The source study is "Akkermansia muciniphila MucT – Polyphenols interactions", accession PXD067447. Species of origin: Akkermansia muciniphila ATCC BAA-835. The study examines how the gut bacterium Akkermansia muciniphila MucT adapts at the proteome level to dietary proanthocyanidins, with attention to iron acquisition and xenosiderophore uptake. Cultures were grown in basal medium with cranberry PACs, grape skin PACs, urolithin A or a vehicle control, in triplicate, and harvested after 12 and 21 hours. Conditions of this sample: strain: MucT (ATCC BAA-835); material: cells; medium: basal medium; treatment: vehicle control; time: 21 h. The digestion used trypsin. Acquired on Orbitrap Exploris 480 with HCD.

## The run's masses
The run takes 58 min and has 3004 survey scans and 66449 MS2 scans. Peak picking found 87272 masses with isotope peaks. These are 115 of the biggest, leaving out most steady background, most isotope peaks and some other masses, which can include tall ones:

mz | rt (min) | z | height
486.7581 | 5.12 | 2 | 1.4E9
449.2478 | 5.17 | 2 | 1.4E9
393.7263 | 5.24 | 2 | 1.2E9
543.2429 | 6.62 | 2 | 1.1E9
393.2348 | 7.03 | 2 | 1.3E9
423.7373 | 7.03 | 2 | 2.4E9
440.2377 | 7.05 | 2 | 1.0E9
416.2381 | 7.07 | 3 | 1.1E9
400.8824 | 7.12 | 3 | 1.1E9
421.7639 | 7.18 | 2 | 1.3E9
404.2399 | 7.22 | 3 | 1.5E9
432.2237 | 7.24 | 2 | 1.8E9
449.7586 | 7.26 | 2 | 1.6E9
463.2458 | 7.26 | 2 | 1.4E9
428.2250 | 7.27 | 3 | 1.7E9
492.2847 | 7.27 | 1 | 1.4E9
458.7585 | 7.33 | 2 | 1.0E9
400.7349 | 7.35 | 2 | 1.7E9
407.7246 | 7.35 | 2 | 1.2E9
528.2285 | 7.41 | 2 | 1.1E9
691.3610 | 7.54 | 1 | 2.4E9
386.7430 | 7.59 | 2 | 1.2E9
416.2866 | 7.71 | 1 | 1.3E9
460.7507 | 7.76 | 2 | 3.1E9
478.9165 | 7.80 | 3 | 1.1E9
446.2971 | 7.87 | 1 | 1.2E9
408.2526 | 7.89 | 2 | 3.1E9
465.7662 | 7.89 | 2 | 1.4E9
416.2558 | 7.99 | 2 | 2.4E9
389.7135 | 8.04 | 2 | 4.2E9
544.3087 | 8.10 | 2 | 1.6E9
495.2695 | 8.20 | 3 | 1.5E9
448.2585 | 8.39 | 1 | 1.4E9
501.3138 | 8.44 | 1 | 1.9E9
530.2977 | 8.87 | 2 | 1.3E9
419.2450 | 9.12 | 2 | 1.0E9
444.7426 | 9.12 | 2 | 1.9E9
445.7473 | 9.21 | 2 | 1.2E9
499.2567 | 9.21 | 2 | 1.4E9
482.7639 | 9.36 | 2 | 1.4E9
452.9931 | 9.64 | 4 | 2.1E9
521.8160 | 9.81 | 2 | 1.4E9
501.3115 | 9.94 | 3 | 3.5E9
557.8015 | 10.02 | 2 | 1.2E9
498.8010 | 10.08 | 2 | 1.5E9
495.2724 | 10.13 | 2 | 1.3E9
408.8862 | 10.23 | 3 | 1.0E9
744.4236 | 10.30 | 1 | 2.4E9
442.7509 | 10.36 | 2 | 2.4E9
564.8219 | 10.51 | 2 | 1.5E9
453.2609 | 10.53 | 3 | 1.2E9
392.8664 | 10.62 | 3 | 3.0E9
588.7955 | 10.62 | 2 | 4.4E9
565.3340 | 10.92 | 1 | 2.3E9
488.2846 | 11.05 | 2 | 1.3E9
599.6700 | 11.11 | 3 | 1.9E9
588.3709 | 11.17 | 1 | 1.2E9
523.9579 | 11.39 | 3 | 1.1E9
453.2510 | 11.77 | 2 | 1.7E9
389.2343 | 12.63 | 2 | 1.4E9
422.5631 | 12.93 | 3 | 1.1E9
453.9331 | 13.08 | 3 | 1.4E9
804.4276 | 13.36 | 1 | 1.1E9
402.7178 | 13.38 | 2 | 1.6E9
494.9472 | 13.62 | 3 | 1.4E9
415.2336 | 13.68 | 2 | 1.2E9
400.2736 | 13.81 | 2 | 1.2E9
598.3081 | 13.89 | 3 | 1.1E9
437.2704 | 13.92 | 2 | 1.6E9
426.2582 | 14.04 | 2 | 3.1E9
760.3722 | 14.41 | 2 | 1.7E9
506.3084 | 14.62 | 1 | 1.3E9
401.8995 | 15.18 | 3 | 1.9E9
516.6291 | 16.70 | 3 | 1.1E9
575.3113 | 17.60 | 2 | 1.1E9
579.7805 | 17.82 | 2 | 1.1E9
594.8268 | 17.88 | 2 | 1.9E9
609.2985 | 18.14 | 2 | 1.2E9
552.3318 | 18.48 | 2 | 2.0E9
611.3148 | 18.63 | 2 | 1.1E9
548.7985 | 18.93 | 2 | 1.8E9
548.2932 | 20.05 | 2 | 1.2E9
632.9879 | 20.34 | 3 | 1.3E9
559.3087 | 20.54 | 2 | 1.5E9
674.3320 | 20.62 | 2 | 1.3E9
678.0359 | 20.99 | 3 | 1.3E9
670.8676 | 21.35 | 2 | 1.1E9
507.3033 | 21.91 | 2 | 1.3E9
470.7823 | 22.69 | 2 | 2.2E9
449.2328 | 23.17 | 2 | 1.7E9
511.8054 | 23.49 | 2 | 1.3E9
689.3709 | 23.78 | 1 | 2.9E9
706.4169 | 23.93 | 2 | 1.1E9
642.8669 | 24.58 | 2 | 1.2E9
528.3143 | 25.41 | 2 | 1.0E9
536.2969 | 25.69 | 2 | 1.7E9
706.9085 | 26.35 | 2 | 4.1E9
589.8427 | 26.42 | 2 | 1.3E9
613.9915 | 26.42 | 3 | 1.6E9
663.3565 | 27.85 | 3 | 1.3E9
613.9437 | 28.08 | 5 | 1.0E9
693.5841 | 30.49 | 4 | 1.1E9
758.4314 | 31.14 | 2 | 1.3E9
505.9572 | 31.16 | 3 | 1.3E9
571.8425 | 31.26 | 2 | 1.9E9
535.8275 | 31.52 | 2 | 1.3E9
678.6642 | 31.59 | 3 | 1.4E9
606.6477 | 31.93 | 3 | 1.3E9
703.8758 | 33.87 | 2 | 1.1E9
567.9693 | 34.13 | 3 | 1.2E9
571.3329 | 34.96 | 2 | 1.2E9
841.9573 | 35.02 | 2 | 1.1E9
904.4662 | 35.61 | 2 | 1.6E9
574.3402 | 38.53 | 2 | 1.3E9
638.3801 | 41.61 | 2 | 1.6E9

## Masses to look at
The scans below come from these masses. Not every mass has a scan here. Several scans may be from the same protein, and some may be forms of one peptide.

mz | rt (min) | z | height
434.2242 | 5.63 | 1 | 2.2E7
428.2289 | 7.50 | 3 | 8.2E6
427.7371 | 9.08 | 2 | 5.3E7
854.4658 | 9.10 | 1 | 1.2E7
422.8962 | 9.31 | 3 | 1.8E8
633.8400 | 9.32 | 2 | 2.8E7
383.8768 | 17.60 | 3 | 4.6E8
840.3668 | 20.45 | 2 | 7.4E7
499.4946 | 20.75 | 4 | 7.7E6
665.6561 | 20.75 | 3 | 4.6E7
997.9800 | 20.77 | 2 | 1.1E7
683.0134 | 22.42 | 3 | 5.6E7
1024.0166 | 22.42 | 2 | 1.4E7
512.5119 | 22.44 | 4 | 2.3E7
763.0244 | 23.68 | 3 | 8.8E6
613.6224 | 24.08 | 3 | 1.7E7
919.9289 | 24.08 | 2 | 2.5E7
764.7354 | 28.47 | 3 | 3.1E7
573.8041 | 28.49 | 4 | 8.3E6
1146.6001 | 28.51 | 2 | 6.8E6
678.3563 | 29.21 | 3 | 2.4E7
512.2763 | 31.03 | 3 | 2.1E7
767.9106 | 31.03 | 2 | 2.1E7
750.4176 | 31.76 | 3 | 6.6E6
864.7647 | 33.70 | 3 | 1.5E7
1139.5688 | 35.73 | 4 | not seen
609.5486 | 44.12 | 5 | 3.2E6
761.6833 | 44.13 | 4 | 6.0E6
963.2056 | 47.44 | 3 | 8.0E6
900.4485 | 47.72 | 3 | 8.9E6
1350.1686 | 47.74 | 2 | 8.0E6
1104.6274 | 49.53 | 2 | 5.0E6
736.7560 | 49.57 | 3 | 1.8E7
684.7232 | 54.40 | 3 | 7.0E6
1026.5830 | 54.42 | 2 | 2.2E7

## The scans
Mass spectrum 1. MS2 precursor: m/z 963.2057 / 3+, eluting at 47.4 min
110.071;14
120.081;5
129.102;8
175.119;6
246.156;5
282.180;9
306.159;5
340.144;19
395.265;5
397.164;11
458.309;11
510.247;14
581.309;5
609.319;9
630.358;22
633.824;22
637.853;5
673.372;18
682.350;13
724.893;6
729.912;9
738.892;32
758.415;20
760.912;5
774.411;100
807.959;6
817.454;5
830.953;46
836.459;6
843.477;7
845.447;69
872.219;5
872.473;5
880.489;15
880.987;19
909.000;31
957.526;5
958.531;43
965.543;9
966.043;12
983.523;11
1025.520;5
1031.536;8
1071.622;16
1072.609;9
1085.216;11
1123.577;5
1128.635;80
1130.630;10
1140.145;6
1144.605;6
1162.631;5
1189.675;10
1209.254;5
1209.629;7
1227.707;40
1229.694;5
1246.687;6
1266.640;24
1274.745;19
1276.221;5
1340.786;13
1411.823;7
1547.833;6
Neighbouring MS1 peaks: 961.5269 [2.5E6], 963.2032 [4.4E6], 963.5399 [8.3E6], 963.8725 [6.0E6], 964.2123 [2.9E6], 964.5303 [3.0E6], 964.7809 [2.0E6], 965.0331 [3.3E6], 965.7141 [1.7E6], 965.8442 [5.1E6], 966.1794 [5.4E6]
Interpretation: MAHGIVARFPGEPLAIVGLLSQGDVIAR
Certainty: 99%
Annotated peaks: imm. H at 110.071 | imm. F at 120.081 | y1 at 175.119 | y2 at 246.156 | int(PLA) at 282.180 | b3 at 340.144 | int(PLAI) at 395.265 | b4 at 397.164 | y4 at 458.309 | b5 at 510.247 | b6 at 609.319 | y6 at 630.358 | b12 2+ at 633.824 | b13 2+ at 682.350 | b14 2+ at 738.892 | y7 at 758.415 | b15 2+ at 774.411 | b16 2+ at 830.953 | b8 at 836.459 | y8 at 845.447 | b17 2+ at 880.489 | b17 2+ M+1 at 880.987 | b18 2+ at 909.000 | p-NH3 3+ at 957.526 | y9 at 958.531 | b19 2+ at 965.543 | b19 2+ M+1 at 966.043 | b9 at 983.523 | y10 at 1071.622 | y11 at 1128.635 | y22 2+ at 1140.145 | y23 2+ at 1189.675 | y12 at 1227.707 | b12 at 1266.640 | y25 2+ at 1274.745 | y13 at 1340.786 | y14 at 1411.823

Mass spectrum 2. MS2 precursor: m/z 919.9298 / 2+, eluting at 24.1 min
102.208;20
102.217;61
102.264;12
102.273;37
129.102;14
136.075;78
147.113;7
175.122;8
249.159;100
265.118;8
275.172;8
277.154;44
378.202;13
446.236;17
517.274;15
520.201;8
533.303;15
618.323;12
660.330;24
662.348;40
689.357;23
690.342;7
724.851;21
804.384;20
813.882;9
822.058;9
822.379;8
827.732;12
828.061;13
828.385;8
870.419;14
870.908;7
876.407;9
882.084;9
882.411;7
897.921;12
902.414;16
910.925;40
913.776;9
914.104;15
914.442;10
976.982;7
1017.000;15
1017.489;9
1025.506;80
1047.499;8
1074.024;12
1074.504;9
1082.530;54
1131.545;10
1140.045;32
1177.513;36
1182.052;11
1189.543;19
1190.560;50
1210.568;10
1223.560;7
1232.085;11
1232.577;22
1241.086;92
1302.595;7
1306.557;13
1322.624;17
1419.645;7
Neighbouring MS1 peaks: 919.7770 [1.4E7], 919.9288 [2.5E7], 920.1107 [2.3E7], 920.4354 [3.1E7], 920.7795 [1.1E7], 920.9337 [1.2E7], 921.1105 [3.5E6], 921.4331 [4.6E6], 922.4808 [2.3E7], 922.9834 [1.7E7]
Interpretation: GGFEEIGSREDELTGSR
Certainty: 90%
Annotated peaks: y1 at 175.122 | b5 at 520.201 | y5 at 533.303 | y12 2+ at 660.330 | y6 at 662.348 | y13 2+ at 724.851 | y16-H2O 2+ at 882.411 | p-H2O 2+ at 910.925 | y10-H2O at 1131.545 | b11 at 1177.513 | y11-NH3 at 1189.543 | b12 at 1306.557 | b13 at 1419.645
Probably mixed in: LYTTDNPNVLRMEYKDDATAGNGAK (3+, m/z 919.78): y1 at 147.113 | y3 at 275.172 | b2 at 277.154 | b3 at 378.202 | y5 at 446.236 | y6 at 517.274 | y7 at 618.323 | y8 at 689.357 | y9 at 804.384 | y12 at 1210.568

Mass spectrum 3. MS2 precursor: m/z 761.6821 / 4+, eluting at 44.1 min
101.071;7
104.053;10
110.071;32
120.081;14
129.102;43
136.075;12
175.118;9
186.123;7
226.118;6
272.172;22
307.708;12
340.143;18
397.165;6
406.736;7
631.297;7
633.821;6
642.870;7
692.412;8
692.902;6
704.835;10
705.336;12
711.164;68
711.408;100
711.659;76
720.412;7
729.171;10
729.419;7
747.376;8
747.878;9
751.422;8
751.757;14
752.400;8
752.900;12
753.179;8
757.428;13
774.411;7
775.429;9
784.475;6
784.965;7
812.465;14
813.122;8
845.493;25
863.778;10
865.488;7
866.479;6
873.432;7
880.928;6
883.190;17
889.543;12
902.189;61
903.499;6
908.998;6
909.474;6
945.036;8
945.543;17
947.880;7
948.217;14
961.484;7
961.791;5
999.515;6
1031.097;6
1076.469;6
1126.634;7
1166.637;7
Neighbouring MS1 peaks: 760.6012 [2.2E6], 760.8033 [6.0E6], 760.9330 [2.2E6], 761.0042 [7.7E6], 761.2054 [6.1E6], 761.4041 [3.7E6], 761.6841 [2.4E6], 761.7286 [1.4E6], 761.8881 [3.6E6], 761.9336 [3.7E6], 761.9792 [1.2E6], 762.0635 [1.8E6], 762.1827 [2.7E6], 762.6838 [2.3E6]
Compared with scan 1, the neutral mass is about 156.10 Da heavier. Recurring here: scan 1's b3, b4, b12 2+, b15 2+, b18 2+ and y1.
Interpretation: MAHGIVARFPGEPLAIVGLLSQGDVIARR
Certainty: 99%
Annotated peaks: imm. Q at 101.071 | imm. M at 104.053 | imm. H at 110.071 | imm. F at 120.081 | y1 at 175.118 | y5 2+ at 307.708 | b3 at 340.143 | b4 at 397.165 | b12 2+ at 633.821 | y12 2+ at 642.870 | y13 2+ at 692.412 | y27 4+ at 711.164 | p-NH3 4+ at 757.428 | b15 2+ at 774.411 | y15 2+ at 784.475 | y23 3+ at 812.465 | y24 3+ at 845.493 | y25 3+ at 883.190 | y17 2+ at 889.543 | y26 3+ at 902.189 | b18 2+ at 908.998 | y18-H2O 2+ at 945.036 | y18-NH3 2+ at 945.543 | y27 3+ at 947.880 | y27 3+ M+1 at 948.217 | y20 2+ at 1031.097

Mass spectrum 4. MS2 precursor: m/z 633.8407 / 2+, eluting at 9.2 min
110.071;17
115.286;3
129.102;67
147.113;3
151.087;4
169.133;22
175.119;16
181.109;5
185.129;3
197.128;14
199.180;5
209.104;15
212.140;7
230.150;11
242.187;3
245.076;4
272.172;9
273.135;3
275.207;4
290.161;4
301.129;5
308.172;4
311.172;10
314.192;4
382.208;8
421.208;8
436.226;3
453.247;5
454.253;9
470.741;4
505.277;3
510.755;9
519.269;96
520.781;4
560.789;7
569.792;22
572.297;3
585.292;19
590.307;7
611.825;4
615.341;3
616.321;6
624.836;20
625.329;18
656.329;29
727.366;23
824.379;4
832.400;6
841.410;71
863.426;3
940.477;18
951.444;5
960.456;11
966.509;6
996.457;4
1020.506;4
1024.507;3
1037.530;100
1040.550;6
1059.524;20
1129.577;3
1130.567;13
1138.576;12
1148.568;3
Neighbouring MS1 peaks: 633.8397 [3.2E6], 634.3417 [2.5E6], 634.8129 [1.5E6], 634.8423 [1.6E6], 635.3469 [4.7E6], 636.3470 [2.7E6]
Interpretation: KTPVNAAMAAHR
Certainty: 99%
Annotated peaks: imm. H at 110.071 | int(PV-CO) at 169.133 | y1 at 175.119 | int(AH-CO) at 181.109 | int(PV) at 197.128 | int(AH) at 209.104 | b2-H2O at 212.140 | b2 at 230.150 | int(PVN) at 311.172 | int(PVNA) at 382.208 | y8 2+ at 421.208 | int(PVNAA) at 453.247 | y4 at 454.253 | y9 2+ at 470.741 | y10-NH3 2+ at 510.755 | y10 2+ at 519.269 | y11-H2O 2+ at 560.789 | y11 2+ at 569.792 | y5 at 585.292 | p-H2O 2+ at 624.836 | p-NH3 2+ at 625.329 | y6 at 656.329 | y7 at 727.366 | y8-NH3 at 824.379 | y8 at 841.410 | y9 at 940.477 | y10-NH3 at 1020.506 | y10 at 1037.530 | y11 at 1138.576

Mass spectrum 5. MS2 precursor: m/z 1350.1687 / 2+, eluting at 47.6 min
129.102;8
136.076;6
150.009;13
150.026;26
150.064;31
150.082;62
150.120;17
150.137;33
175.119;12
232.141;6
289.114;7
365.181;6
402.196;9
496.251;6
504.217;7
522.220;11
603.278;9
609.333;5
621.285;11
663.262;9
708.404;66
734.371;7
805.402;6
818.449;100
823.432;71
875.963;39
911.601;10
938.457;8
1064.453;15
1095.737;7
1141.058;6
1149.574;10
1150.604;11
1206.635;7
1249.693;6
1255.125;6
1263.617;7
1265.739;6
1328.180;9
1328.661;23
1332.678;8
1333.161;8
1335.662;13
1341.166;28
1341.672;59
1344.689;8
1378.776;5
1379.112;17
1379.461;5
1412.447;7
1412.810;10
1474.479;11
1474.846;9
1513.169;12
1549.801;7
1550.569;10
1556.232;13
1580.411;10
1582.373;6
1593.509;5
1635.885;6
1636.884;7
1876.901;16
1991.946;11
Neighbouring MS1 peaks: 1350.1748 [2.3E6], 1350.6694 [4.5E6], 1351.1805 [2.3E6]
Interpretation: SSNLPFSTDDMRVVLVDDVLYTGR
Certainty: 99%
Annotated peaks: imm. Y at 136.076 | y1 at 175.119 | y2 at 232.141 | b3 at 289.114 | b4 at 402.196 | y4 at 496.251 | y5 at 609.333 | int(PFSTDD) at 663.262 | y6 at 708.404 | y14 2+ at 818.449 | y7 at 823.432 | y15 2+ at 875.963 | y8 at 938.457 | b10 at 1064.453 | y20-NH3 2+ at 1141.058 | y20 2+ at 1149.574 | y10 at 1150.604 | p-H2O 2+ at 1341.166 | p-H2O 2+ M+1 at 1341.672 | y14 at 1635.885 | y14 M+1 at 1636.884 | b17 at 1876.901 | b18 at 1991.946

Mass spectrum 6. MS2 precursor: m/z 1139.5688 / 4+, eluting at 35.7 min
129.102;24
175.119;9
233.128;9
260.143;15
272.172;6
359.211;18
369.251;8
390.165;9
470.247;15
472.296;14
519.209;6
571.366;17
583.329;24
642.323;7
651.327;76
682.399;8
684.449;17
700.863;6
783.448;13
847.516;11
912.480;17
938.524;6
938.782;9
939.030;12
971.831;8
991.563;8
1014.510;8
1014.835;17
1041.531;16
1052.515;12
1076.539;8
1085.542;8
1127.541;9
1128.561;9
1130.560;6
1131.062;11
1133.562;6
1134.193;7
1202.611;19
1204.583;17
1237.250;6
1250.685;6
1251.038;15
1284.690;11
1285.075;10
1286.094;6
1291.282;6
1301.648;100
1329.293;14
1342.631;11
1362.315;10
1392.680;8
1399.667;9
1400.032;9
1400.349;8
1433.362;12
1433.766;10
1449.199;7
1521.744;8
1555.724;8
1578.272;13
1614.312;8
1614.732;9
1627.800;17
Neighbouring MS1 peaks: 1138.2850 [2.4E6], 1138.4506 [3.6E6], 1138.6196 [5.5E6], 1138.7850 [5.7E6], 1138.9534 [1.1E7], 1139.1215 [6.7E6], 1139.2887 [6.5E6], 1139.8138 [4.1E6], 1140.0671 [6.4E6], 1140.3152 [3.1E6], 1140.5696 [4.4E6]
Interpretation: MKVIVIYGSPNDKPFMEPAREYFAQENVPYEETVLSAHR
Certainty: 99%
Annotated peaks: y1 at 175.119 | b2 at 260.143 | b3 at 359.211 | int(PYE) at 390.165 | y4 at 470.247 | b4 at 472.296 | int(PYEE) at 519.209 | b5 at 571.366 | y5 at 583.329 | y11-H2O 2+ at 642.323 | y11 2+ at 651.327 | y6 at 682.399 | b6 at 684.449 | y12 2+ at 700.863 | y7 at 783.448 | b7 at 847.516 | y8 at 912.480 | b9 at 991.563 | b26 3+ at 1014.510 | y9 at 1041.531 | b27 3+ at 1052.515 | b28 3+ at 1085.542 | y10 at 1204.583 | y33 3+ at 1291.282 | y11 at 1301.648 | b24 2+ at 1392.680 | y36 3+ at 1399.667 | y26 2+ at 1555.724 | b27 2+ at 1578.272 | b28 2+ at 1627.800

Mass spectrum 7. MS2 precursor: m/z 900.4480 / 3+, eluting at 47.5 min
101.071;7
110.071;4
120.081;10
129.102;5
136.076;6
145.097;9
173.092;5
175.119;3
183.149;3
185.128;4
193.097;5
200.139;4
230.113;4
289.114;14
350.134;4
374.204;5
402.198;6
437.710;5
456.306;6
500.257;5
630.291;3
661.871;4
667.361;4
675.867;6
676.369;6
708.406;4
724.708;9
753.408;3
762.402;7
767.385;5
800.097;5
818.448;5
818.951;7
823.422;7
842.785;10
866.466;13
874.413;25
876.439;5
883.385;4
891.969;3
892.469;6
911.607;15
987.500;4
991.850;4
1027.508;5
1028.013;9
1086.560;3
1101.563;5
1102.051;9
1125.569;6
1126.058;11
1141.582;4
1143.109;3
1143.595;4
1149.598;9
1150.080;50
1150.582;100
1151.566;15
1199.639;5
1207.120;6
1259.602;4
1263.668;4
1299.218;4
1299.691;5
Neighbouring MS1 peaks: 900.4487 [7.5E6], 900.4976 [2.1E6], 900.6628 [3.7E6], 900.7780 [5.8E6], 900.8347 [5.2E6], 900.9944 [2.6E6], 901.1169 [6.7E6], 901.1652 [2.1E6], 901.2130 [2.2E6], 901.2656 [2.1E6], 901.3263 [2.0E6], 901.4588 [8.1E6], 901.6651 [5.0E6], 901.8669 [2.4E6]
Same neutral mass as scan 5, at another charge and at about the same time. Recurring here: that scan's b3, b4, y1, y6, y7 and y14 2+.
Interpretation: SSNLPFSTDDMRVVLVDDVLYTGR
Certainty: 90%
Annotated peaks: imm. F at 120.081 | imm. Y at 136.076 | y1 at 175.119 | b3 at 289.114 | a4 at 374.204 | b4 at 402.198 | y6 at 708.406 | y14 2+ at 818.448 | y14 2+ M+1 at 818.951 | y7 at 823.422 | y18 2+ at 1027.508 | y18 2+ M+1 at 1028.013

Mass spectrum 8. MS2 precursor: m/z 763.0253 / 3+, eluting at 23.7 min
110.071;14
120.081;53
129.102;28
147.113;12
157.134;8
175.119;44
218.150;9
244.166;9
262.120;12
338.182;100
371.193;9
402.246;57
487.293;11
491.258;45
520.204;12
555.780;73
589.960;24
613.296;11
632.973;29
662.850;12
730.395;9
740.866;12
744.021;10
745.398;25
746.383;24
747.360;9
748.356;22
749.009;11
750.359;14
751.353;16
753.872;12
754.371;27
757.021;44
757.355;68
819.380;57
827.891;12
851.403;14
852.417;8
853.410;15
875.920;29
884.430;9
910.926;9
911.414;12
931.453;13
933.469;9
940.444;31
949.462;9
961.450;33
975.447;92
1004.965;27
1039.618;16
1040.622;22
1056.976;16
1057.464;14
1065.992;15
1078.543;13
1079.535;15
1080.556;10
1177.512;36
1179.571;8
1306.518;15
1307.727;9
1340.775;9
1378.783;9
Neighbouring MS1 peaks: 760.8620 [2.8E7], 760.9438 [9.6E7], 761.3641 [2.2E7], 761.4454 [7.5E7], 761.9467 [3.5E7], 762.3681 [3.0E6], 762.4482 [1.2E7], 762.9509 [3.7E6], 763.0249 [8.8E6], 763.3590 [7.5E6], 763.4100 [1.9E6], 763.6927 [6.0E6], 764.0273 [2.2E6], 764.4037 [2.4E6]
Compared with scan 2, this peptide measures about 448.21 Da heavier. Recurring here: scan 2's b5, b11 and y1. Shifted by that mass, divided by the ion's charge: scan 2's y12 2+ to 884.430 (y15 2+ here).
Interpretation: GGFEEIGSREDELTGSREYR
Certainty: 90%
Annotated peaks: imm. F at 120.081 | y1 at 175.119 | b3 at 262.120 | y2 at 338.182 | y8 2+ at 491.258 | b5 at 520.204 | y9 2+ at 555.780 | y10 2+ at 613.296 | y19 3+ at 744.021 | y12-NH3 2+ at 747.360 | y6-NH3 at 750.359 | p-H2O 3+ at 757.021 | p-NH3 3+ at 757.355 | y14-NH3 2+ at 819.380 | y14 2+ at 827.891 | y7-NH3 at 851.403 | y15-NH3 2+ at 875.920 | y15 2+ at 884.430 | b17 2+ at 910.926 | y16-NH3 2+ at 940.444 | b18 2+ at 975.447 | y17-NH3 2+ at 1004.965 | b19 2+ at 1056.976 | b11 at 1177.512

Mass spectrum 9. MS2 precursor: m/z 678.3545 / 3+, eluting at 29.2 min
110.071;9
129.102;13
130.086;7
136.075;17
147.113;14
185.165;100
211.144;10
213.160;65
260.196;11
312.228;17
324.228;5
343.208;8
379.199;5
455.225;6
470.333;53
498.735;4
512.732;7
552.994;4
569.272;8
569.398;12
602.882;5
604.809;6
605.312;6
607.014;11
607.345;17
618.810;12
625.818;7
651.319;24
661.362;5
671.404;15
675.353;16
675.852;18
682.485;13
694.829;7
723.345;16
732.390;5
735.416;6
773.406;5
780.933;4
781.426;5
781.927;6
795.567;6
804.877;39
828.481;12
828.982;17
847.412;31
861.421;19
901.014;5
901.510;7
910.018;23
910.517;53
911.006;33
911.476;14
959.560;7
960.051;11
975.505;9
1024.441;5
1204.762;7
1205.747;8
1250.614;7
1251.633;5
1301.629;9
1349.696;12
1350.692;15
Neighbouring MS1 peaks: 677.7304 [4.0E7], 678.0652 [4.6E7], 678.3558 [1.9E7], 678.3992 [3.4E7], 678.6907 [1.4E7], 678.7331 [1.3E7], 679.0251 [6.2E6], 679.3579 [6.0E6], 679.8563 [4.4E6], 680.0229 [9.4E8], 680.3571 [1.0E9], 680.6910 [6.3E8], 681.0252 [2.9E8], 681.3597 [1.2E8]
Interpretation: VIVIYGSPNDKPFMEPAR
Certainty: 99%
Annotated peaks: imm. Y at 136.075 | a2 at 185.165 | b2 at 213.160 | b3 at 312.228 | y3 at 343.208 | y4-NH3 at 455.225 | y11 2+ at 651.319 | y12 2+ at 694.829 | y13 2+ at 723.345 | y14 2+ at 804.877 | y7 at 847.412 | y15 2+ at 861.421 | y8 at 975.505 | y11 at 1301.629
Probably mixed in: IVYSNLHGTGGHIIVPLLK (3+, m/z 677.73): y1 at 147.113 | y2 at 260.196 | y4 at 470.333 | y5 at 569.398 | y6 at 682.485 | y7 at 795.567 | b13 at 1349.696

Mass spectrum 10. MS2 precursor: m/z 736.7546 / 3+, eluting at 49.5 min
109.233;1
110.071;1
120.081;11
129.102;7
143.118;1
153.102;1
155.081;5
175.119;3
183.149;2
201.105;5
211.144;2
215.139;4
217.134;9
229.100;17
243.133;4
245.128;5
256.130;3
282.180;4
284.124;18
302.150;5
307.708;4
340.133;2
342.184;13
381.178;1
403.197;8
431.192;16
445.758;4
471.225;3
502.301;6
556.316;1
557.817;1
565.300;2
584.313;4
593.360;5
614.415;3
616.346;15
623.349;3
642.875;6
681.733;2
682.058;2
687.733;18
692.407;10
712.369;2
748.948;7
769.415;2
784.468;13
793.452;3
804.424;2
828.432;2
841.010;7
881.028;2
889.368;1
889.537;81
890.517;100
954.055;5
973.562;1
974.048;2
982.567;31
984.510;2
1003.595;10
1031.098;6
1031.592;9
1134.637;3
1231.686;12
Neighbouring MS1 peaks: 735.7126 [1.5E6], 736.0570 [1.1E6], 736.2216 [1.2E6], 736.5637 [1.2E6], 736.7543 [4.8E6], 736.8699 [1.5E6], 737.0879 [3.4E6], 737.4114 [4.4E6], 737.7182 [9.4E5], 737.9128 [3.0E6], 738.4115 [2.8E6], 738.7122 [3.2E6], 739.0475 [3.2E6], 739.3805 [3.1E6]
Against scan 3, this peptide measures about 835.46 Da lighter. The peaks in common include that scan's y1, y5 2+, y12 2+, y13 2+, y15 2+, y17 2+ and y20 2+.
Interpretation: FPGEPLAIVGLLSQGDVIARR
Certainty: 99%
Annotated peaks: imm. F at 120.081 | int(PG) at 155.081 | y1 at 175.119 | int(PL-CO) at 183.149 | int(PL) at 211.144 | a2 at 217.134 | b2 at 245.128 | int(PLA) at 282.180 | int(PGE) at 284.124 | b3 at 302.150 | y5 2+ at 307.708 | int(PGEP) at 381.178 | a4 at 403.197 | b4 at 431.192 | y10 2+ at 557.817 | int(PGEPLA) at 565.300 | y5 at 614.415 | y12 2+ at 642.875 | y20 3+ at 687.733 | y13 2+ at 692.407 | b7 at 712.369 | y14 2+ at 748.948 | y15 2+ at 784.468 | y16 2+ at 841.010 | y17-NH3 2+ at 881.028 | y17 2+ at 889.537 | y18 2+ at 954.055 | y19-H2O 2+ at 973.562 | y19-NH3 2+ at 974.048 | y19 2+ at 982.567 | y20 2+ at 1031.098 | y20 2+ M+1 at 1031.592
Probably mixed in: LEPMLPGLSTLFR (2+, m/z 737.41): b2 at 243.133 | b4 at 471.225 | b5 at 584.313 | y5 at 623.349 | y7 at 793.452 | y9 at 1003.595 | y10 at 1134.637 | y11 at 1231.686

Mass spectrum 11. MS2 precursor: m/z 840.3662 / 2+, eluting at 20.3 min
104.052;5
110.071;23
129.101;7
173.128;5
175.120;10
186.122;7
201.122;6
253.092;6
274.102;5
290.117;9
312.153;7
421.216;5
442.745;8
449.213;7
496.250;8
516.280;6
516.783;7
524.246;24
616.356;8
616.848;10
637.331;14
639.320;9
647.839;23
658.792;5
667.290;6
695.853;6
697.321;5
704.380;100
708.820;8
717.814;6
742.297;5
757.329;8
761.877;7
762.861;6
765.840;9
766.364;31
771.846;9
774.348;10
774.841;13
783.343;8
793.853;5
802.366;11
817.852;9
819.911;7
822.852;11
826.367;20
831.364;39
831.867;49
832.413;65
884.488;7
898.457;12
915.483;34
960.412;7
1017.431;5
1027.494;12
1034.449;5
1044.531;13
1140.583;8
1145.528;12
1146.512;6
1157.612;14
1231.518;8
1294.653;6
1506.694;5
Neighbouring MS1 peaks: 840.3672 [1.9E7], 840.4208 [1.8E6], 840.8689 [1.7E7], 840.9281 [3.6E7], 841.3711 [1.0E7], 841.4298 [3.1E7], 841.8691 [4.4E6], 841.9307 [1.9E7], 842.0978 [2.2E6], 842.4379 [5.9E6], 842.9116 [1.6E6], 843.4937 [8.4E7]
Interpretation: none found
Part of the spectrum fits: ASDIHIEPMENRLR (2+, m/z 840.93): y1 at 175.120 | b3 at 274.102 | b5 at 524.246 | b6 at 637.331 | y7 at 915.483 | y8 at 1044.531 | y9 at 1157.612

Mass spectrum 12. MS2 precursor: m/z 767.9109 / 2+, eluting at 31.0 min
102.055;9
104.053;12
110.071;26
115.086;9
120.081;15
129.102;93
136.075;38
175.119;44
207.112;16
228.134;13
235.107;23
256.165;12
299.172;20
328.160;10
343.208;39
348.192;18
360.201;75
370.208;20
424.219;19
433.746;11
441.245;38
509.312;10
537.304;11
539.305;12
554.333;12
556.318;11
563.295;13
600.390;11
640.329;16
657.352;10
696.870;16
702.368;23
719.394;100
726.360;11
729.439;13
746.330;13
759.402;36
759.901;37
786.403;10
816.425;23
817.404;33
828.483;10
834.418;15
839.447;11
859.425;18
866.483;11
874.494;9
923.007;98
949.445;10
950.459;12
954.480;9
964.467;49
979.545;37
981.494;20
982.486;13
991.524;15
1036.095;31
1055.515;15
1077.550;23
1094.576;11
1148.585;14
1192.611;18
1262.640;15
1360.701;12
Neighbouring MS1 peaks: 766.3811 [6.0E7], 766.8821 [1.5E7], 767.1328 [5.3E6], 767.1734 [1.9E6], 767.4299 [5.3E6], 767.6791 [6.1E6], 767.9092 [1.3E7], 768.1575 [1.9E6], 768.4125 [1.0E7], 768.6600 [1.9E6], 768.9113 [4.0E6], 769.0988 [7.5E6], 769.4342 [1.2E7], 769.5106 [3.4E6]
Interpretation: AALNALFDYGRPAR
Certainty: 99%
Annotated peaks: a2 at 115.086 | imm. F at 120.081 | imm. Y at 136.075 | y1 at 175.119 | int(LN) at 228.134 | b3 at 256.165 | int(ALN) at 299.172 | y3 at 343.208 | b4 at 370.208 | b5-NH3 at 424.219 | b5 at 441.245 | b6-NH3 at 537.304 | y5-NH3 at 539.305 | b6 at 554.333 | y11 2+ at 640.329 | y12 2+ at 696.870 | y6-NH3 at 702.368 | y6 at 719.394 | p-NH3 2+ at 759.402 | p-NH3 2+ M+1 at 759.901 | b8 at 816.425 | y7 at 834.418 | y8-NH3 at 964.467 | y8 at 981.494 | y9-NH3 at 1077.550 | y9 at 1094.576 | y10-NH3 at 1148.585 | b11 at 1192.611 | b13 at 1360.701

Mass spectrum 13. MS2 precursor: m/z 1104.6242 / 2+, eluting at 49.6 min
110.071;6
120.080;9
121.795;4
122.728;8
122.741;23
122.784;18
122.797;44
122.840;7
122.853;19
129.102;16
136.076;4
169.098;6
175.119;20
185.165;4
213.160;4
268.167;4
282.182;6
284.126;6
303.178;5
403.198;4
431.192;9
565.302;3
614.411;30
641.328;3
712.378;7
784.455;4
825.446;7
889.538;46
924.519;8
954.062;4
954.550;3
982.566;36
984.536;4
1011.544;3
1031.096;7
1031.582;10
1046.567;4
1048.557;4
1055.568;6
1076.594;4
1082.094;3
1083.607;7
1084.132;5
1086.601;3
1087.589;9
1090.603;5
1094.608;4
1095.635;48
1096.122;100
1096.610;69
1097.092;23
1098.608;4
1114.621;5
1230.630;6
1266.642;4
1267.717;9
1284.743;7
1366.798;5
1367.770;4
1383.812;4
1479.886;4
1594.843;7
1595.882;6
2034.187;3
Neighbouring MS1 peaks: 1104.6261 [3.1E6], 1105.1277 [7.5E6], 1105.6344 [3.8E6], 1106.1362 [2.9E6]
Same neutral mass as scan 10, in a different charge state and at about the same time. Shared peaks include that scan's b7, y1, y5, y15 2+, y17 2+, y18 2+, y19 2+ and y20 2+.
Interpretation: FPGEPLAIVGLLSQGDVIARR
Certainty: 90%
Annotated peaks: imm. F at 120.080 | y1 at 175.119 | int(IV-CO) at 185.165 | int(IV) at 213.160 | int(PLA) at 282.182 | int(PGE) at 284.126 | a4 at 403.198 | b4 at 431.192 | y5 at 614.411 | b6 at 641.328 | b7 at 712.378 | y15 2+ at 784.455 | b8 at 825.446 | y17 2+ at 889.538 | b9 at 924.519 | y18 2+ at 954.062 | y19 2+ at 982.566 | y9-NH3 at 984.536 | y20 2+ at 1031.096 | b11-H2O at 1076.594 | b11 at 1094.608 | p-H2O 2+ at 1095.635 | p-NH3 2+ at 1096.122 | y10-H2O at 1096.610 | y10 at 1114.621 | y12-NH3 at 1267.717 | y12 at 1284.743 | y13-NH3 at 1366.798 | y13 at 1383.812 | y14-NH3 at 1479.886 | b16 at 1594.843

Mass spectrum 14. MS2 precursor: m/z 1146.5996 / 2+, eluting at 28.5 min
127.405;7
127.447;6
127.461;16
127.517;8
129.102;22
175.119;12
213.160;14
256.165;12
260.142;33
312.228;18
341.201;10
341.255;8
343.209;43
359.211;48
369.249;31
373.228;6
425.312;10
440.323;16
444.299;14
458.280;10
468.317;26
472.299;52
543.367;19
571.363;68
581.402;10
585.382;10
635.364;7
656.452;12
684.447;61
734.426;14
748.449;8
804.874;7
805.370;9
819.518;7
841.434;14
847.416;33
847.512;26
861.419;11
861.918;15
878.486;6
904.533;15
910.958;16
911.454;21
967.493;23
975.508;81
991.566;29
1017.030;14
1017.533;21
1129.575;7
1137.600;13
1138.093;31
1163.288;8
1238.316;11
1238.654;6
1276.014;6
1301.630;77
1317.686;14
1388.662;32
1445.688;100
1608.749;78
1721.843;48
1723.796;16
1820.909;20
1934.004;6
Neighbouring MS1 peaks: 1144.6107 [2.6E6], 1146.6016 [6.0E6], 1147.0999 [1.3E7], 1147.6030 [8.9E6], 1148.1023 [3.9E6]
Compared with scan 9, this peptide measures about 259.14 Da heavier. Recurring here: scan 9's y3, y7, y8, y11, y14 2+ and y15 2+. Shifted by that mass: scan 9's b2 to 472.299 (b4 here), b3 to 571.363 (b5 here).
Interpretation: MKVIVIYGSPNDKPFMEPAR
Certainty: 99%
Annotated peaks: y1 at 175.119 | int(VI) at 213.160 | b2 at 260.142 | int(VIV) at 312.228 | b3-H2O at 341.201 | int(KVI) at 341.255 | y3 at 343.209 | b3 at 359.211 | int(VIVI) at 425.312 | int(KVIV) at 440.323 | a4 at 444.299 | b4 at 472.299 | a5 at 543.367 | b5 at 571.363 | a6 at 656.452 | b6 at 684.447 | y14 2+ at 804.874 | y14 2+ M+1 at 805.370 | a7 at 819.518 | y7 at 847.416 | b7 at 847.512 | y15 2+ at 861.419 | y15 2+ M+1 at 861.918 | b8 at 904.533 | y17 2+ at 967.493 | y8 at 975.508 | b9 at 991.566 | y18 2+ at 1017.030 | y18 2+ M+1 at 1017.533 | p-H2O 2+ at 1137.600 | p-NH3 2+ at 1138.093 | y11 at 1301.630 | b12 at 1317.686 | y12 at 1388.662 | y13 at 1445.688 | y14 at 1608.749 | y15 at 1721.843

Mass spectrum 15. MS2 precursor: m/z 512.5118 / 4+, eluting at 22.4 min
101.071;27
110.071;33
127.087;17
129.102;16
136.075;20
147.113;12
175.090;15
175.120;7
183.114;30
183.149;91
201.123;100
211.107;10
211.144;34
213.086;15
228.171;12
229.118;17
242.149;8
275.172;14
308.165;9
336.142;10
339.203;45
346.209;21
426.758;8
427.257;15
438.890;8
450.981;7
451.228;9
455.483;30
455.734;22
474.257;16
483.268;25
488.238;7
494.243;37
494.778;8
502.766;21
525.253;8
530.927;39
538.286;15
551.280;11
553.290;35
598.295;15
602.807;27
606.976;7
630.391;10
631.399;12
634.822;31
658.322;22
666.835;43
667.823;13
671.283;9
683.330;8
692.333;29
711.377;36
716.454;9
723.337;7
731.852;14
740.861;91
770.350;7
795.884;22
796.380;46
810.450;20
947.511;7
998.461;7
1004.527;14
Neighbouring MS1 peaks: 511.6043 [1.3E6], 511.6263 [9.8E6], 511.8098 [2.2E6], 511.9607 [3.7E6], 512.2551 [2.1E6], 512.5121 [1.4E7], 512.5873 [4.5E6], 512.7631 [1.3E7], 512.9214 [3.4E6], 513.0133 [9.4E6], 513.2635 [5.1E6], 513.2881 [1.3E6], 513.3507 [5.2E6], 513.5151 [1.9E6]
Interpretation: EVPIQPDYTGHVLDHAGAK
Certainty: 99%
Annotated peaks: imm. Q at 101.071 | imm. H at 110.071 | y1-H2O at 129.102 | imm. Y at 136.075 | y1 at 147.113 | int(PI-CO) at 183.149 | a2 at 201.123 | b2-H2O at 211.107 | int(PI) at 211.144 | int(PD) at 213.086 | b2 at 229.118 | int(IQ) at 242.149 | y3 at 275.172 | b3-H2O at 308.165 | int(PIQ) at 339.203 | y4 at 346.209 | y17 4+ at 455.483 | y17 4+ M+1 at 455.734 | y9 2+ at 474.257 | y5 at 483.268 | y14 3+ at 494.243 | y10 2+ at 502.766 | int(PIQPD) at 551.280 | y11 2+ at 553.290 | y6 at 598.295 | y17 3+ at 606.976 | y12 2+ at 634.822 | int(PDYTGH) at 671.283 | y13-H2O 2+ at 683.330 | y13 2+ at 692.333 | y7 at 711.377 | y14-H2O 2+ at 731.852 | y14 2+ at 740.861 | y15-H2O 2+ at 795.884 | y15-NH3 2+ at 796.380 | y8 at 810.450 | y9 at 947.511 | y10 at 1004.527

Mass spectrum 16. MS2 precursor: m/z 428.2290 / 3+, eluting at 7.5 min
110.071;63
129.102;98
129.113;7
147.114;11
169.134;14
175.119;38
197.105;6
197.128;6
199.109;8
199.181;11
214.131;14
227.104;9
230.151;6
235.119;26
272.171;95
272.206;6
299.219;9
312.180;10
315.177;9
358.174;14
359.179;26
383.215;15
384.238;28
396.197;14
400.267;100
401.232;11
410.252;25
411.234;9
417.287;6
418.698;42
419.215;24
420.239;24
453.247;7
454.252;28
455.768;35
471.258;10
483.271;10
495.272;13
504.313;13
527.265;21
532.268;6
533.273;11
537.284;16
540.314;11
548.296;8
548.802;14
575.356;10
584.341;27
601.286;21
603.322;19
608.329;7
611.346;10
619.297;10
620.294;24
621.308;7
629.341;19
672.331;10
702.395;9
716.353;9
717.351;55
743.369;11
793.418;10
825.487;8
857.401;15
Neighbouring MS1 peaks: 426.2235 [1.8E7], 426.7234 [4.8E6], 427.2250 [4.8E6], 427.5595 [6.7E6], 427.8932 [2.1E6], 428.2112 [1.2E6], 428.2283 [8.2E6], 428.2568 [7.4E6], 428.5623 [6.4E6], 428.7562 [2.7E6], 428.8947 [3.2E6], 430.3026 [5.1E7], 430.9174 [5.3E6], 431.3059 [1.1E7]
Against scan 4, this peptide measures about 16.00 Da heavier. The peaks in common include that scan's b2, y1 and y4. Shifted by that mass, divided by the ion's charge: scan 4's y5 to 601.286, y6 to 672.331, y7 to 743.369, y8 to 857.401, y10 2+ to 527.265.
Interpretation: KTPVNAAM(ox)AAHR
Certainty: 99%
Annotated peaks: imm. H at 110.071 | imm. R at 129.113 | y1 at 175.119 | b2 at 230.151 | y2 at 312.180 | y3 at 383.215 | int(PVNAA) at 453.247 | y4 at 454.252 | y10 2+ at 527.265 | b5 at 540.314 | y5 at 601.286 | y6-CH4SO at 608.329 | b6 at 611.346 | y6 at 672.331 | y7 at 743.369 | y8 at 857.401

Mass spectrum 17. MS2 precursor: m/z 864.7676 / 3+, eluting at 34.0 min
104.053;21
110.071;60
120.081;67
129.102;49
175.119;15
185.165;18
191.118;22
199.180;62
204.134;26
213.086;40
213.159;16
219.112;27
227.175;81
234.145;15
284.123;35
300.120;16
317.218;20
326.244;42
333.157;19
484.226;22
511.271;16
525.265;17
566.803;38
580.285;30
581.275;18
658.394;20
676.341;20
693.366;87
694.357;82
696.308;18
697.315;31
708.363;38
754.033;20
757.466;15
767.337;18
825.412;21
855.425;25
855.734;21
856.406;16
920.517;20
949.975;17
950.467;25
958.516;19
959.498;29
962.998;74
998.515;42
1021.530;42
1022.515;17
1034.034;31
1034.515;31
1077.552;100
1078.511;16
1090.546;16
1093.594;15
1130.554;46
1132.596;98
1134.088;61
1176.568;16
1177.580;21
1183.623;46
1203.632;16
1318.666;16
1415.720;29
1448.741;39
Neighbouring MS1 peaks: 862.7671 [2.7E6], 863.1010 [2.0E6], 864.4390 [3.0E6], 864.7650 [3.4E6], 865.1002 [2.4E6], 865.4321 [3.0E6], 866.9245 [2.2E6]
Interpretation: no confident match

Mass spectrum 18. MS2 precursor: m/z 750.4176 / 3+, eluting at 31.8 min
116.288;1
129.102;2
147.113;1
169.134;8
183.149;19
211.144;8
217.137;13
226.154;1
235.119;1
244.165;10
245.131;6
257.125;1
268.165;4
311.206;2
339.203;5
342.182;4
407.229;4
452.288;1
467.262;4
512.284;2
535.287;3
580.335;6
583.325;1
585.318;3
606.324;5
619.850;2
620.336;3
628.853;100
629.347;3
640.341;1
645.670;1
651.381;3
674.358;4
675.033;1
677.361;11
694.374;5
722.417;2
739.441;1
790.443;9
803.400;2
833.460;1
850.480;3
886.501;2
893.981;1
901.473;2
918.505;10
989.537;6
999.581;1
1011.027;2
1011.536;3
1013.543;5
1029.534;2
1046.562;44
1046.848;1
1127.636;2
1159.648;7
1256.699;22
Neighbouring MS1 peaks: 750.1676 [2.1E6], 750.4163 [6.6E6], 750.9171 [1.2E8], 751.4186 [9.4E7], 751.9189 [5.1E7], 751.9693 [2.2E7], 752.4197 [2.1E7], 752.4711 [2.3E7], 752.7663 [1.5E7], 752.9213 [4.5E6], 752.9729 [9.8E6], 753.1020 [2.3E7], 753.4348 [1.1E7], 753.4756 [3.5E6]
Interpretation: unknown

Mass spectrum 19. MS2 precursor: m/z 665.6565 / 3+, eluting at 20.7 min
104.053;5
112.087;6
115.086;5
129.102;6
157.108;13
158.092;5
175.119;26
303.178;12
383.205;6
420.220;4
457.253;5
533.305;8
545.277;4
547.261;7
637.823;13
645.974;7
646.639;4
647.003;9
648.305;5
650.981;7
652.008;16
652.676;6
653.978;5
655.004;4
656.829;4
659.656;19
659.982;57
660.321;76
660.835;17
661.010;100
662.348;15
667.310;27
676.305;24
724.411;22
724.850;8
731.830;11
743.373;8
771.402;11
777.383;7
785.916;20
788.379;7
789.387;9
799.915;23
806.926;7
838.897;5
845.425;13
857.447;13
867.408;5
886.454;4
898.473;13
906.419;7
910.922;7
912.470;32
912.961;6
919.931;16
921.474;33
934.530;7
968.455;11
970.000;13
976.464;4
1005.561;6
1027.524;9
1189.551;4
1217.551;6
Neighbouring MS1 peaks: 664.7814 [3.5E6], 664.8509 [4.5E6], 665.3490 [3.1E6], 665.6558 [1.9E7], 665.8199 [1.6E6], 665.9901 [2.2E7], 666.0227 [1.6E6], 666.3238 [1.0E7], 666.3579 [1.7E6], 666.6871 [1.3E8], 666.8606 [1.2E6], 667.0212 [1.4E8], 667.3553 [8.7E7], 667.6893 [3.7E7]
Against scan 2, this peptide measures about 156.10 Da heavier. Recurring here: that scan's y1, y5, y6 and y13 2+. Moved by the same mass: that scan's b5 to 676.305 (b6 here).
Interpretation: RGGFEEIGSREDELTGSR
Certainty: 99%
Annotated peaks: imm. R-NH3 at 112.087 | y1-H2O at 157.108 | y1-NH3 at 158.092 | y1 at 175.119 | y4 at 420.220 | y5 at 533.305 | b10 2+ at 545.277 | b5 at 547.261 | p-H2O 3+ at 659.656 | p-NH3 3+ at 659.982 | p-NH3 3+ M+1 at 660.321 | y6 at 662.348 | b12 2+ at 667.310 | b6 at 676.305 | y13 2+ at 724.850 | b13 2+ at 731.830 | b14 2+ at 788.379 | b7 at 789.387 | b15 2+ at 838.897 | b16 2+ at 867.408 | y8 at 906.419 | b17 2+ at 910.922 | y17 2+ at 919.931 | y11-NH3 at 1189.551

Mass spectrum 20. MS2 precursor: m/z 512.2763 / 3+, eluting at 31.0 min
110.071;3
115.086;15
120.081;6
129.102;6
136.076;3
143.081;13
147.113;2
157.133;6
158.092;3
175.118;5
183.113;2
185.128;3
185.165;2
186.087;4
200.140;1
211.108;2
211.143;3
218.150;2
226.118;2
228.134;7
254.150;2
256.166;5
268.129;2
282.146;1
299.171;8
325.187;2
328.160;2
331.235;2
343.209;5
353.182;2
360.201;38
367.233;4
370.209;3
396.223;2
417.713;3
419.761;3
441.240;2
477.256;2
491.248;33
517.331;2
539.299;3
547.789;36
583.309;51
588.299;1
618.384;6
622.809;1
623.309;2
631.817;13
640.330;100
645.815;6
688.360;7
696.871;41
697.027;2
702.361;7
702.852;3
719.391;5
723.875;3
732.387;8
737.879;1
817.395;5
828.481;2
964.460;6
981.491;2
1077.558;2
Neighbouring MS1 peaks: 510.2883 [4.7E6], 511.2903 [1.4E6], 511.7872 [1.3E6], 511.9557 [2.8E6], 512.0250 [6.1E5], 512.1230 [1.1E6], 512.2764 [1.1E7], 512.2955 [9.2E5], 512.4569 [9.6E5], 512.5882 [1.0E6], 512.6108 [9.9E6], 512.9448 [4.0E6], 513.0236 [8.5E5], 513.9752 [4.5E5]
The same neutral mass as scan 12, in a different charge state and at about the same time. Recurring here: that scan's b4, b5, y1, y3, y6, y8, y11 2+ and y12 2+.
Interpretation: AALNALFDYGRPAR
Certainty: 99%
Annotated peaks: a2 at 115.086 | imm. F at 120.081 | imm. Y at 136.076 | b2 at 143.081 | int(AL-CO) at 157.133 | y1-NH3 at 158.092 | y1 at 175.118 | int(AL) at 185.128 | int(NA) at 186.087 | int(LN-CO) at 200.140 | int(LN) at 228.134 | b3 at 256.166 | int(ALN) at 299.171 | y3 at 343.209 | b4-NH3 at 353.182 | y6 2+ at 360.201 | b4 at 370.209 | y7 2+ at 417.713 | b5 at 441.240 | y8 2+ at 491.248 | y5-NH3 at 539.299 | y9 2+ at 547.789 | y10 2+ at 583.309 | b11-NH3 2+ at 588.299 | y11-NH3 2+ at 631.817 | y11 2+ at 640.330 | y12-NH3 2+ at 688.360 | y12 2+ at 696.871 | y6-NH3 at 702.361 | y6 at 719.391 | y13-NH3 2+ at 723.875 | y13 2+ at 732.387 | y7-NH3 at 817.395 | y8-NH3 at 964.460 | y8 at 981.491

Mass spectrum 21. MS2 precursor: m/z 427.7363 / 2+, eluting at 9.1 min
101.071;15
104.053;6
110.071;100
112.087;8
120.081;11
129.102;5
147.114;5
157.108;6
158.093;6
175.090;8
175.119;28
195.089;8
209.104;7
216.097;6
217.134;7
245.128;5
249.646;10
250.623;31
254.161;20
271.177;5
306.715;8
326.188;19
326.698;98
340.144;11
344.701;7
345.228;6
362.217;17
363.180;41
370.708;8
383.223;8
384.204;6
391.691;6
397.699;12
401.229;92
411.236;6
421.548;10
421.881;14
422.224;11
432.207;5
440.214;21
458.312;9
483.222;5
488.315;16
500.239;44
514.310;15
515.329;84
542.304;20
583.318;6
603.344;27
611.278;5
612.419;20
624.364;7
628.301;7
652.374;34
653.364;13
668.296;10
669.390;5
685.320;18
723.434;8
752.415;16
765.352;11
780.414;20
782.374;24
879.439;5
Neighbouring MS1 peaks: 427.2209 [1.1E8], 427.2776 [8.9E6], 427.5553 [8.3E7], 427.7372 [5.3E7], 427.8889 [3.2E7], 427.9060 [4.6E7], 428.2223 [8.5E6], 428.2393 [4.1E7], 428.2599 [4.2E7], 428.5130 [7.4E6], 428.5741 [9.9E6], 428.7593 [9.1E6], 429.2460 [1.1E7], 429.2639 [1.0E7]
Interpretation: MAHGIVAR
Certainty: 99%
Annotated peaks: imm. M at 104.053 | imm. H at 110.071 | imm. R-NH3 at 112.087 | y1-H2O at 157.108 | y1-NH3 at 158.093 | a2 at 175.090 | y1 at 175.119 | y6 2+ at 326.698 | b3 at 340.144 | y3 at 345.228 | y7 2+ at 362.217 | y4 at 458.312 | y5 at 515.329 | y7 at 723.434
Probably mixed in: RPFPPGQHGMR (3+, m/z 427.22): b2 at 254.161 | y3 at 363.180 | b3 at 401.229 | y4 at 500.239 | y5 at 628.301 | y6 at 685.320 | b7 at 780.414 | y7 at 782.374

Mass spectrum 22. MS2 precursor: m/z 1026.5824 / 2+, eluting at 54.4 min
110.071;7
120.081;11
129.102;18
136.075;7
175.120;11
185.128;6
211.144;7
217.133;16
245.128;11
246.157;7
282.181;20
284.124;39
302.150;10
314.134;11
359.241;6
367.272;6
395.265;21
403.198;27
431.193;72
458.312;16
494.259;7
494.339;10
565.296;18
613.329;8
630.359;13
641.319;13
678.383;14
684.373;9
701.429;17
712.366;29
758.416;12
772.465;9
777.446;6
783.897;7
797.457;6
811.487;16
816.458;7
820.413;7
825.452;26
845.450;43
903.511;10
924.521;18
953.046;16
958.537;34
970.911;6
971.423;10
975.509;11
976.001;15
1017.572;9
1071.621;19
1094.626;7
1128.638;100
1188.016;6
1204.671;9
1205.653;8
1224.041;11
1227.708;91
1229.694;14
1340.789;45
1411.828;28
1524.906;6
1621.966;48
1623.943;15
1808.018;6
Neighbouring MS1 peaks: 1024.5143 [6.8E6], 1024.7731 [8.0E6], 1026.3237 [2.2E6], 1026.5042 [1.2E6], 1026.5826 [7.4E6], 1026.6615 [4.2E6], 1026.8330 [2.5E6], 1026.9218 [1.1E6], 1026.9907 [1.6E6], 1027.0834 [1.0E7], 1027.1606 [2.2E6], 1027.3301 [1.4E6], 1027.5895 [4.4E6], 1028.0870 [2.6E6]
Relative to scan 13, the neutral mass is about 156.08 Da lighter. Recurring here: scan 13's b4, b7, b8, b9, b11 and y1. Moved by the same mass, divided by the ion's charge: scan 13's y10 to 958.537 (y9 here), y12 to 1128.638 (y11 here), y13 to 1227.708 (y12 here), y17 2+ to 811.487 (y16 2+ here), y20 2+ to 953.046 (y19 2+ here).
Interpretation: FPGEPLAIVGLLSQGDVIAR
Certainty: 99%
Annotated peaks: imm. F at 120.081 | y1 at 175.120 | int(LA) at 185.128 | int(PL) at 211.144 | a2 at 217.133 | b2 at 245.128 | y2 at 246.157 | int(PLA) at 282.181 | int(PGE) at 284.124 | b3 at 302.150 | y3 at 359.241 | int(PLAI) at 395.265 | a4 at 403.198 | b4 at 431.193 | y4 at 458.312 | int(PGEPL) at 494.259 | int(PGEPLA) at 565.296 | y6-NH3 at 613.329 | y6 at 630.359 | a7 at 684.373 | b7 at 712.366 | y7 at 758.416 | a8 at 797.457 | y16 2+ at 811.487 | b8 at 825.452 | y8 at 845.450 | b9 at 924.521 | y19 2+ at 953.046 | y9 at 958.537 | p-H2O 2+ at 1017.572 | y10 at 1071.621 | b11 at 1094.626 | y11 at 1128.638 | y12 at 1227.708 | y13 at 1340.789 | y14 at 1411.828 | y15 at 1524.906 | y16 at 1621.966 | y18 at 1808.018

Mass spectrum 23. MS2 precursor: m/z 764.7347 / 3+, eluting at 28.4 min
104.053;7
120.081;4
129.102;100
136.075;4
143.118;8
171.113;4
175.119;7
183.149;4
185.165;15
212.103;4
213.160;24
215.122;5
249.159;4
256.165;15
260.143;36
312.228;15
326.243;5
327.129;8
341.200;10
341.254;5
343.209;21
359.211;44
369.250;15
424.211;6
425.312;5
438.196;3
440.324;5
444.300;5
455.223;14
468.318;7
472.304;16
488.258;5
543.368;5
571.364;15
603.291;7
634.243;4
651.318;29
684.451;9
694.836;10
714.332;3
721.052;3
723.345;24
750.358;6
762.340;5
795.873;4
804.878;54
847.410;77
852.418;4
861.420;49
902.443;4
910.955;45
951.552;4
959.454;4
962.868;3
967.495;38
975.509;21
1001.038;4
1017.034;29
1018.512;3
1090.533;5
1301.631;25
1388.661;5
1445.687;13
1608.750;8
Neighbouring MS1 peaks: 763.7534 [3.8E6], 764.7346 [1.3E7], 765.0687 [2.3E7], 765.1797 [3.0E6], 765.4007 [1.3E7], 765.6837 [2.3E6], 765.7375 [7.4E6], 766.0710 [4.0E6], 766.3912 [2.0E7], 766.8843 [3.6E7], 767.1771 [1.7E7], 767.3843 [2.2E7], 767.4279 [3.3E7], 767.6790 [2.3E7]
Same neutral mass as scan 14, in a different charge state and at about the same time. Shared peaks include that scan's y11, y12, y13, y14, y14 2+, y15 2+, y17 2+ and y18 2+.
Interpretation: MKVIVIYGSPNDKPFMEPAR
Certainty: 99%
Annotated peaks: imm. M at 104.053 | imm. F at 120.081 | imm. Y at 136.075 | y1 at 175.119 | int(VI-CO) at 185.165 | int(PN) at 212.103 | int(VI) at 213.160 | b2 at 260.143 | int(VIV) at 312.228 | int(IVI) at 326.243 | int(PND) at 327.129 | b3-H2O at 341.200 | int(KVI) at 341.254 | y3 at 343.209 | b3 at 359.211 | y7 2+ at 424.211 | int(VIVI) at 425.312 | int(KVIV) at 440.324 | y4-NH3 at 455.223 | y8 2+ at 488.258 | a5 at 543.368 | b5 at 571.364 | y5 at 603.291 | y11 2+ at 651.318 | b6 at 684.451 | y12 2+ at 694.836 | y19 3+ at 721.052 | y13 2+ at 723.345 | y6 at 750.358 | y14-H2O 2+ at 795.873 | y14 2+ at 804.878 | y7 at 847.410 | y15-H2O 2+ at 852.418 | y15 2+ at 861.420 | y16-NH3 2+ at 902.443 | y16 2+ at 910.955 | y17 2+ at 967.495 | y8 at 975.509 | y18 2+ at 1017.034 | y9 at 1090.533 | y11 at 1301.631 | y12 at 1388.661 | y13 at 1445.687 | y14 at 1608.750

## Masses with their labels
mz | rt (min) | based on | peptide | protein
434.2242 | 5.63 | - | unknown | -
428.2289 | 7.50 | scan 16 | KTPVNAAM(ox)AAHR | purE
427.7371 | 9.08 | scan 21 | MAHGIVAR | pyrR
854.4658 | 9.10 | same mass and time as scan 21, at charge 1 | MAHGIVAR | pyrR
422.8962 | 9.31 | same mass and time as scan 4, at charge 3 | KTPVNAAMAAHR | purE
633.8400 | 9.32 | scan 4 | KTPVNAAMAAHR | purE
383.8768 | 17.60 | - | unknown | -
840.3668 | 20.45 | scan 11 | unknown | -
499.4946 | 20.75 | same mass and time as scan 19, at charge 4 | RGGFEEIGSREDELTGSR | GCN5-related N-acetyltransferase (B2UNT7)
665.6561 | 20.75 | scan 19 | RGGFEEIGSREDELTGSR | GCN5-related N-acetyltransferase (B2UNT7)
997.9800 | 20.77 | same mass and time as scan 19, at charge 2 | RGGFEEIGSREDELTGSR | GCN5-related N-acetyltransferase (B2UNT7)
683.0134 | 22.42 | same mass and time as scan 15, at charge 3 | EVPIQPDYTGHVLDHAGAK | pyrR
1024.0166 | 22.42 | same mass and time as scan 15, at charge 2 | EVPIQPDYTGHVLDHAGAK | pyrR
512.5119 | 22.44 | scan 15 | EVPIQPDYTGHVLDHAGAK | pyrR
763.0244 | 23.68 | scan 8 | GGFEEIGSREDELTGSREYR | GCN5-related N-acetyltransferase (B2UNT7)
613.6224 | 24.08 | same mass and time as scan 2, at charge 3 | GGFEEIGSREDELTGSR | GCN5-related N-acetyltransferase (B2UNT7)
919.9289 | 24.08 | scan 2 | GGFEEIGSREDELTGSR | GCN5-related N-acetyltransferase (B2UNT7)
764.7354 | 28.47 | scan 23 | MKVIVIYGSPNDKPFMEPAR | purE
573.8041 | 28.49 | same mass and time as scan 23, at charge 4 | MKVIVIYGSPNDKPFMEPAR | purE
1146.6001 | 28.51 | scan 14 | MKVIVIYGSPNDKPFMEPAR | purE
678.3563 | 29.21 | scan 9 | VIVIYGSPNDKPFMEPAR | purE
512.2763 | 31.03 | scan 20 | AALNALFDYGRPAR | pyrR
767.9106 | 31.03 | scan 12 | AALNALFDYGRPAR | pyrR
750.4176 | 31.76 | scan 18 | unknown | -
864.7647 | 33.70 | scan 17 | unknown | -
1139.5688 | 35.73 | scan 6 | MKVIVIYGSPNDKPFMEPAREYFAQENVPYEETVLSAHR | purE
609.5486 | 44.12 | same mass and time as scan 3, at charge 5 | MAHGIVARFPGEPLAIVGLLSQGDVIARR | pyrR
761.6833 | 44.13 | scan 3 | MAHGIVARFPGEPLAIVGLLSQGDVIARR | pyrR
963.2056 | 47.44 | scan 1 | MAHGIVARFPGEPLAIVGLLSQGDVIAR | pyrR
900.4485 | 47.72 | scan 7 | SSNLPFSTDDMRVVLVDDVLYTGR | pyrR
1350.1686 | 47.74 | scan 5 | SSNLPFSTDDMRVVLVDDVLYTGR | pyrR
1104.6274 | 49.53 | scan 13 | FPGEPLAIVGLLSQGDVIARR | pyrR
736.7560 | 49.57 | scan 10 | FPGEPLAIVGLLSQGDVIARR | pyrR
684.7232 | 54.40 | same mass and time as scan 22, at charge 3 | FPGEPLAIVGLLSQGDVIAR | pyrR
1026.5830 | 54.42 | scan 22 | FPGEPLAIVGLLSQGDVIAR | pyrR

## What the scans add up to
- Scans 1, 3, 5, 7, 10, 12, 13, 15, 20, 21 and 22: 8 peptides of Bifunctional protein PyrR (pyrR, B2ULR4). These scans cover residues 22-50, 87-110, 114-127 and 140-158 of its 177 residues.
- Scans 2, 8 and 19: 3 peptides of GCN5-related N-acetyltransferase (Amuc_0469, B2UNT7). These scans cover residues 119-139 of its 147 residues.
- Scans 4, 6, 9, 14, 16 and 23: 4 peptides of N5-carboxyaminoimidazole ribonucleotide mutase (purE, B2ULR5). These scans cover residues 1-39 and 118-129 of its 136 residues.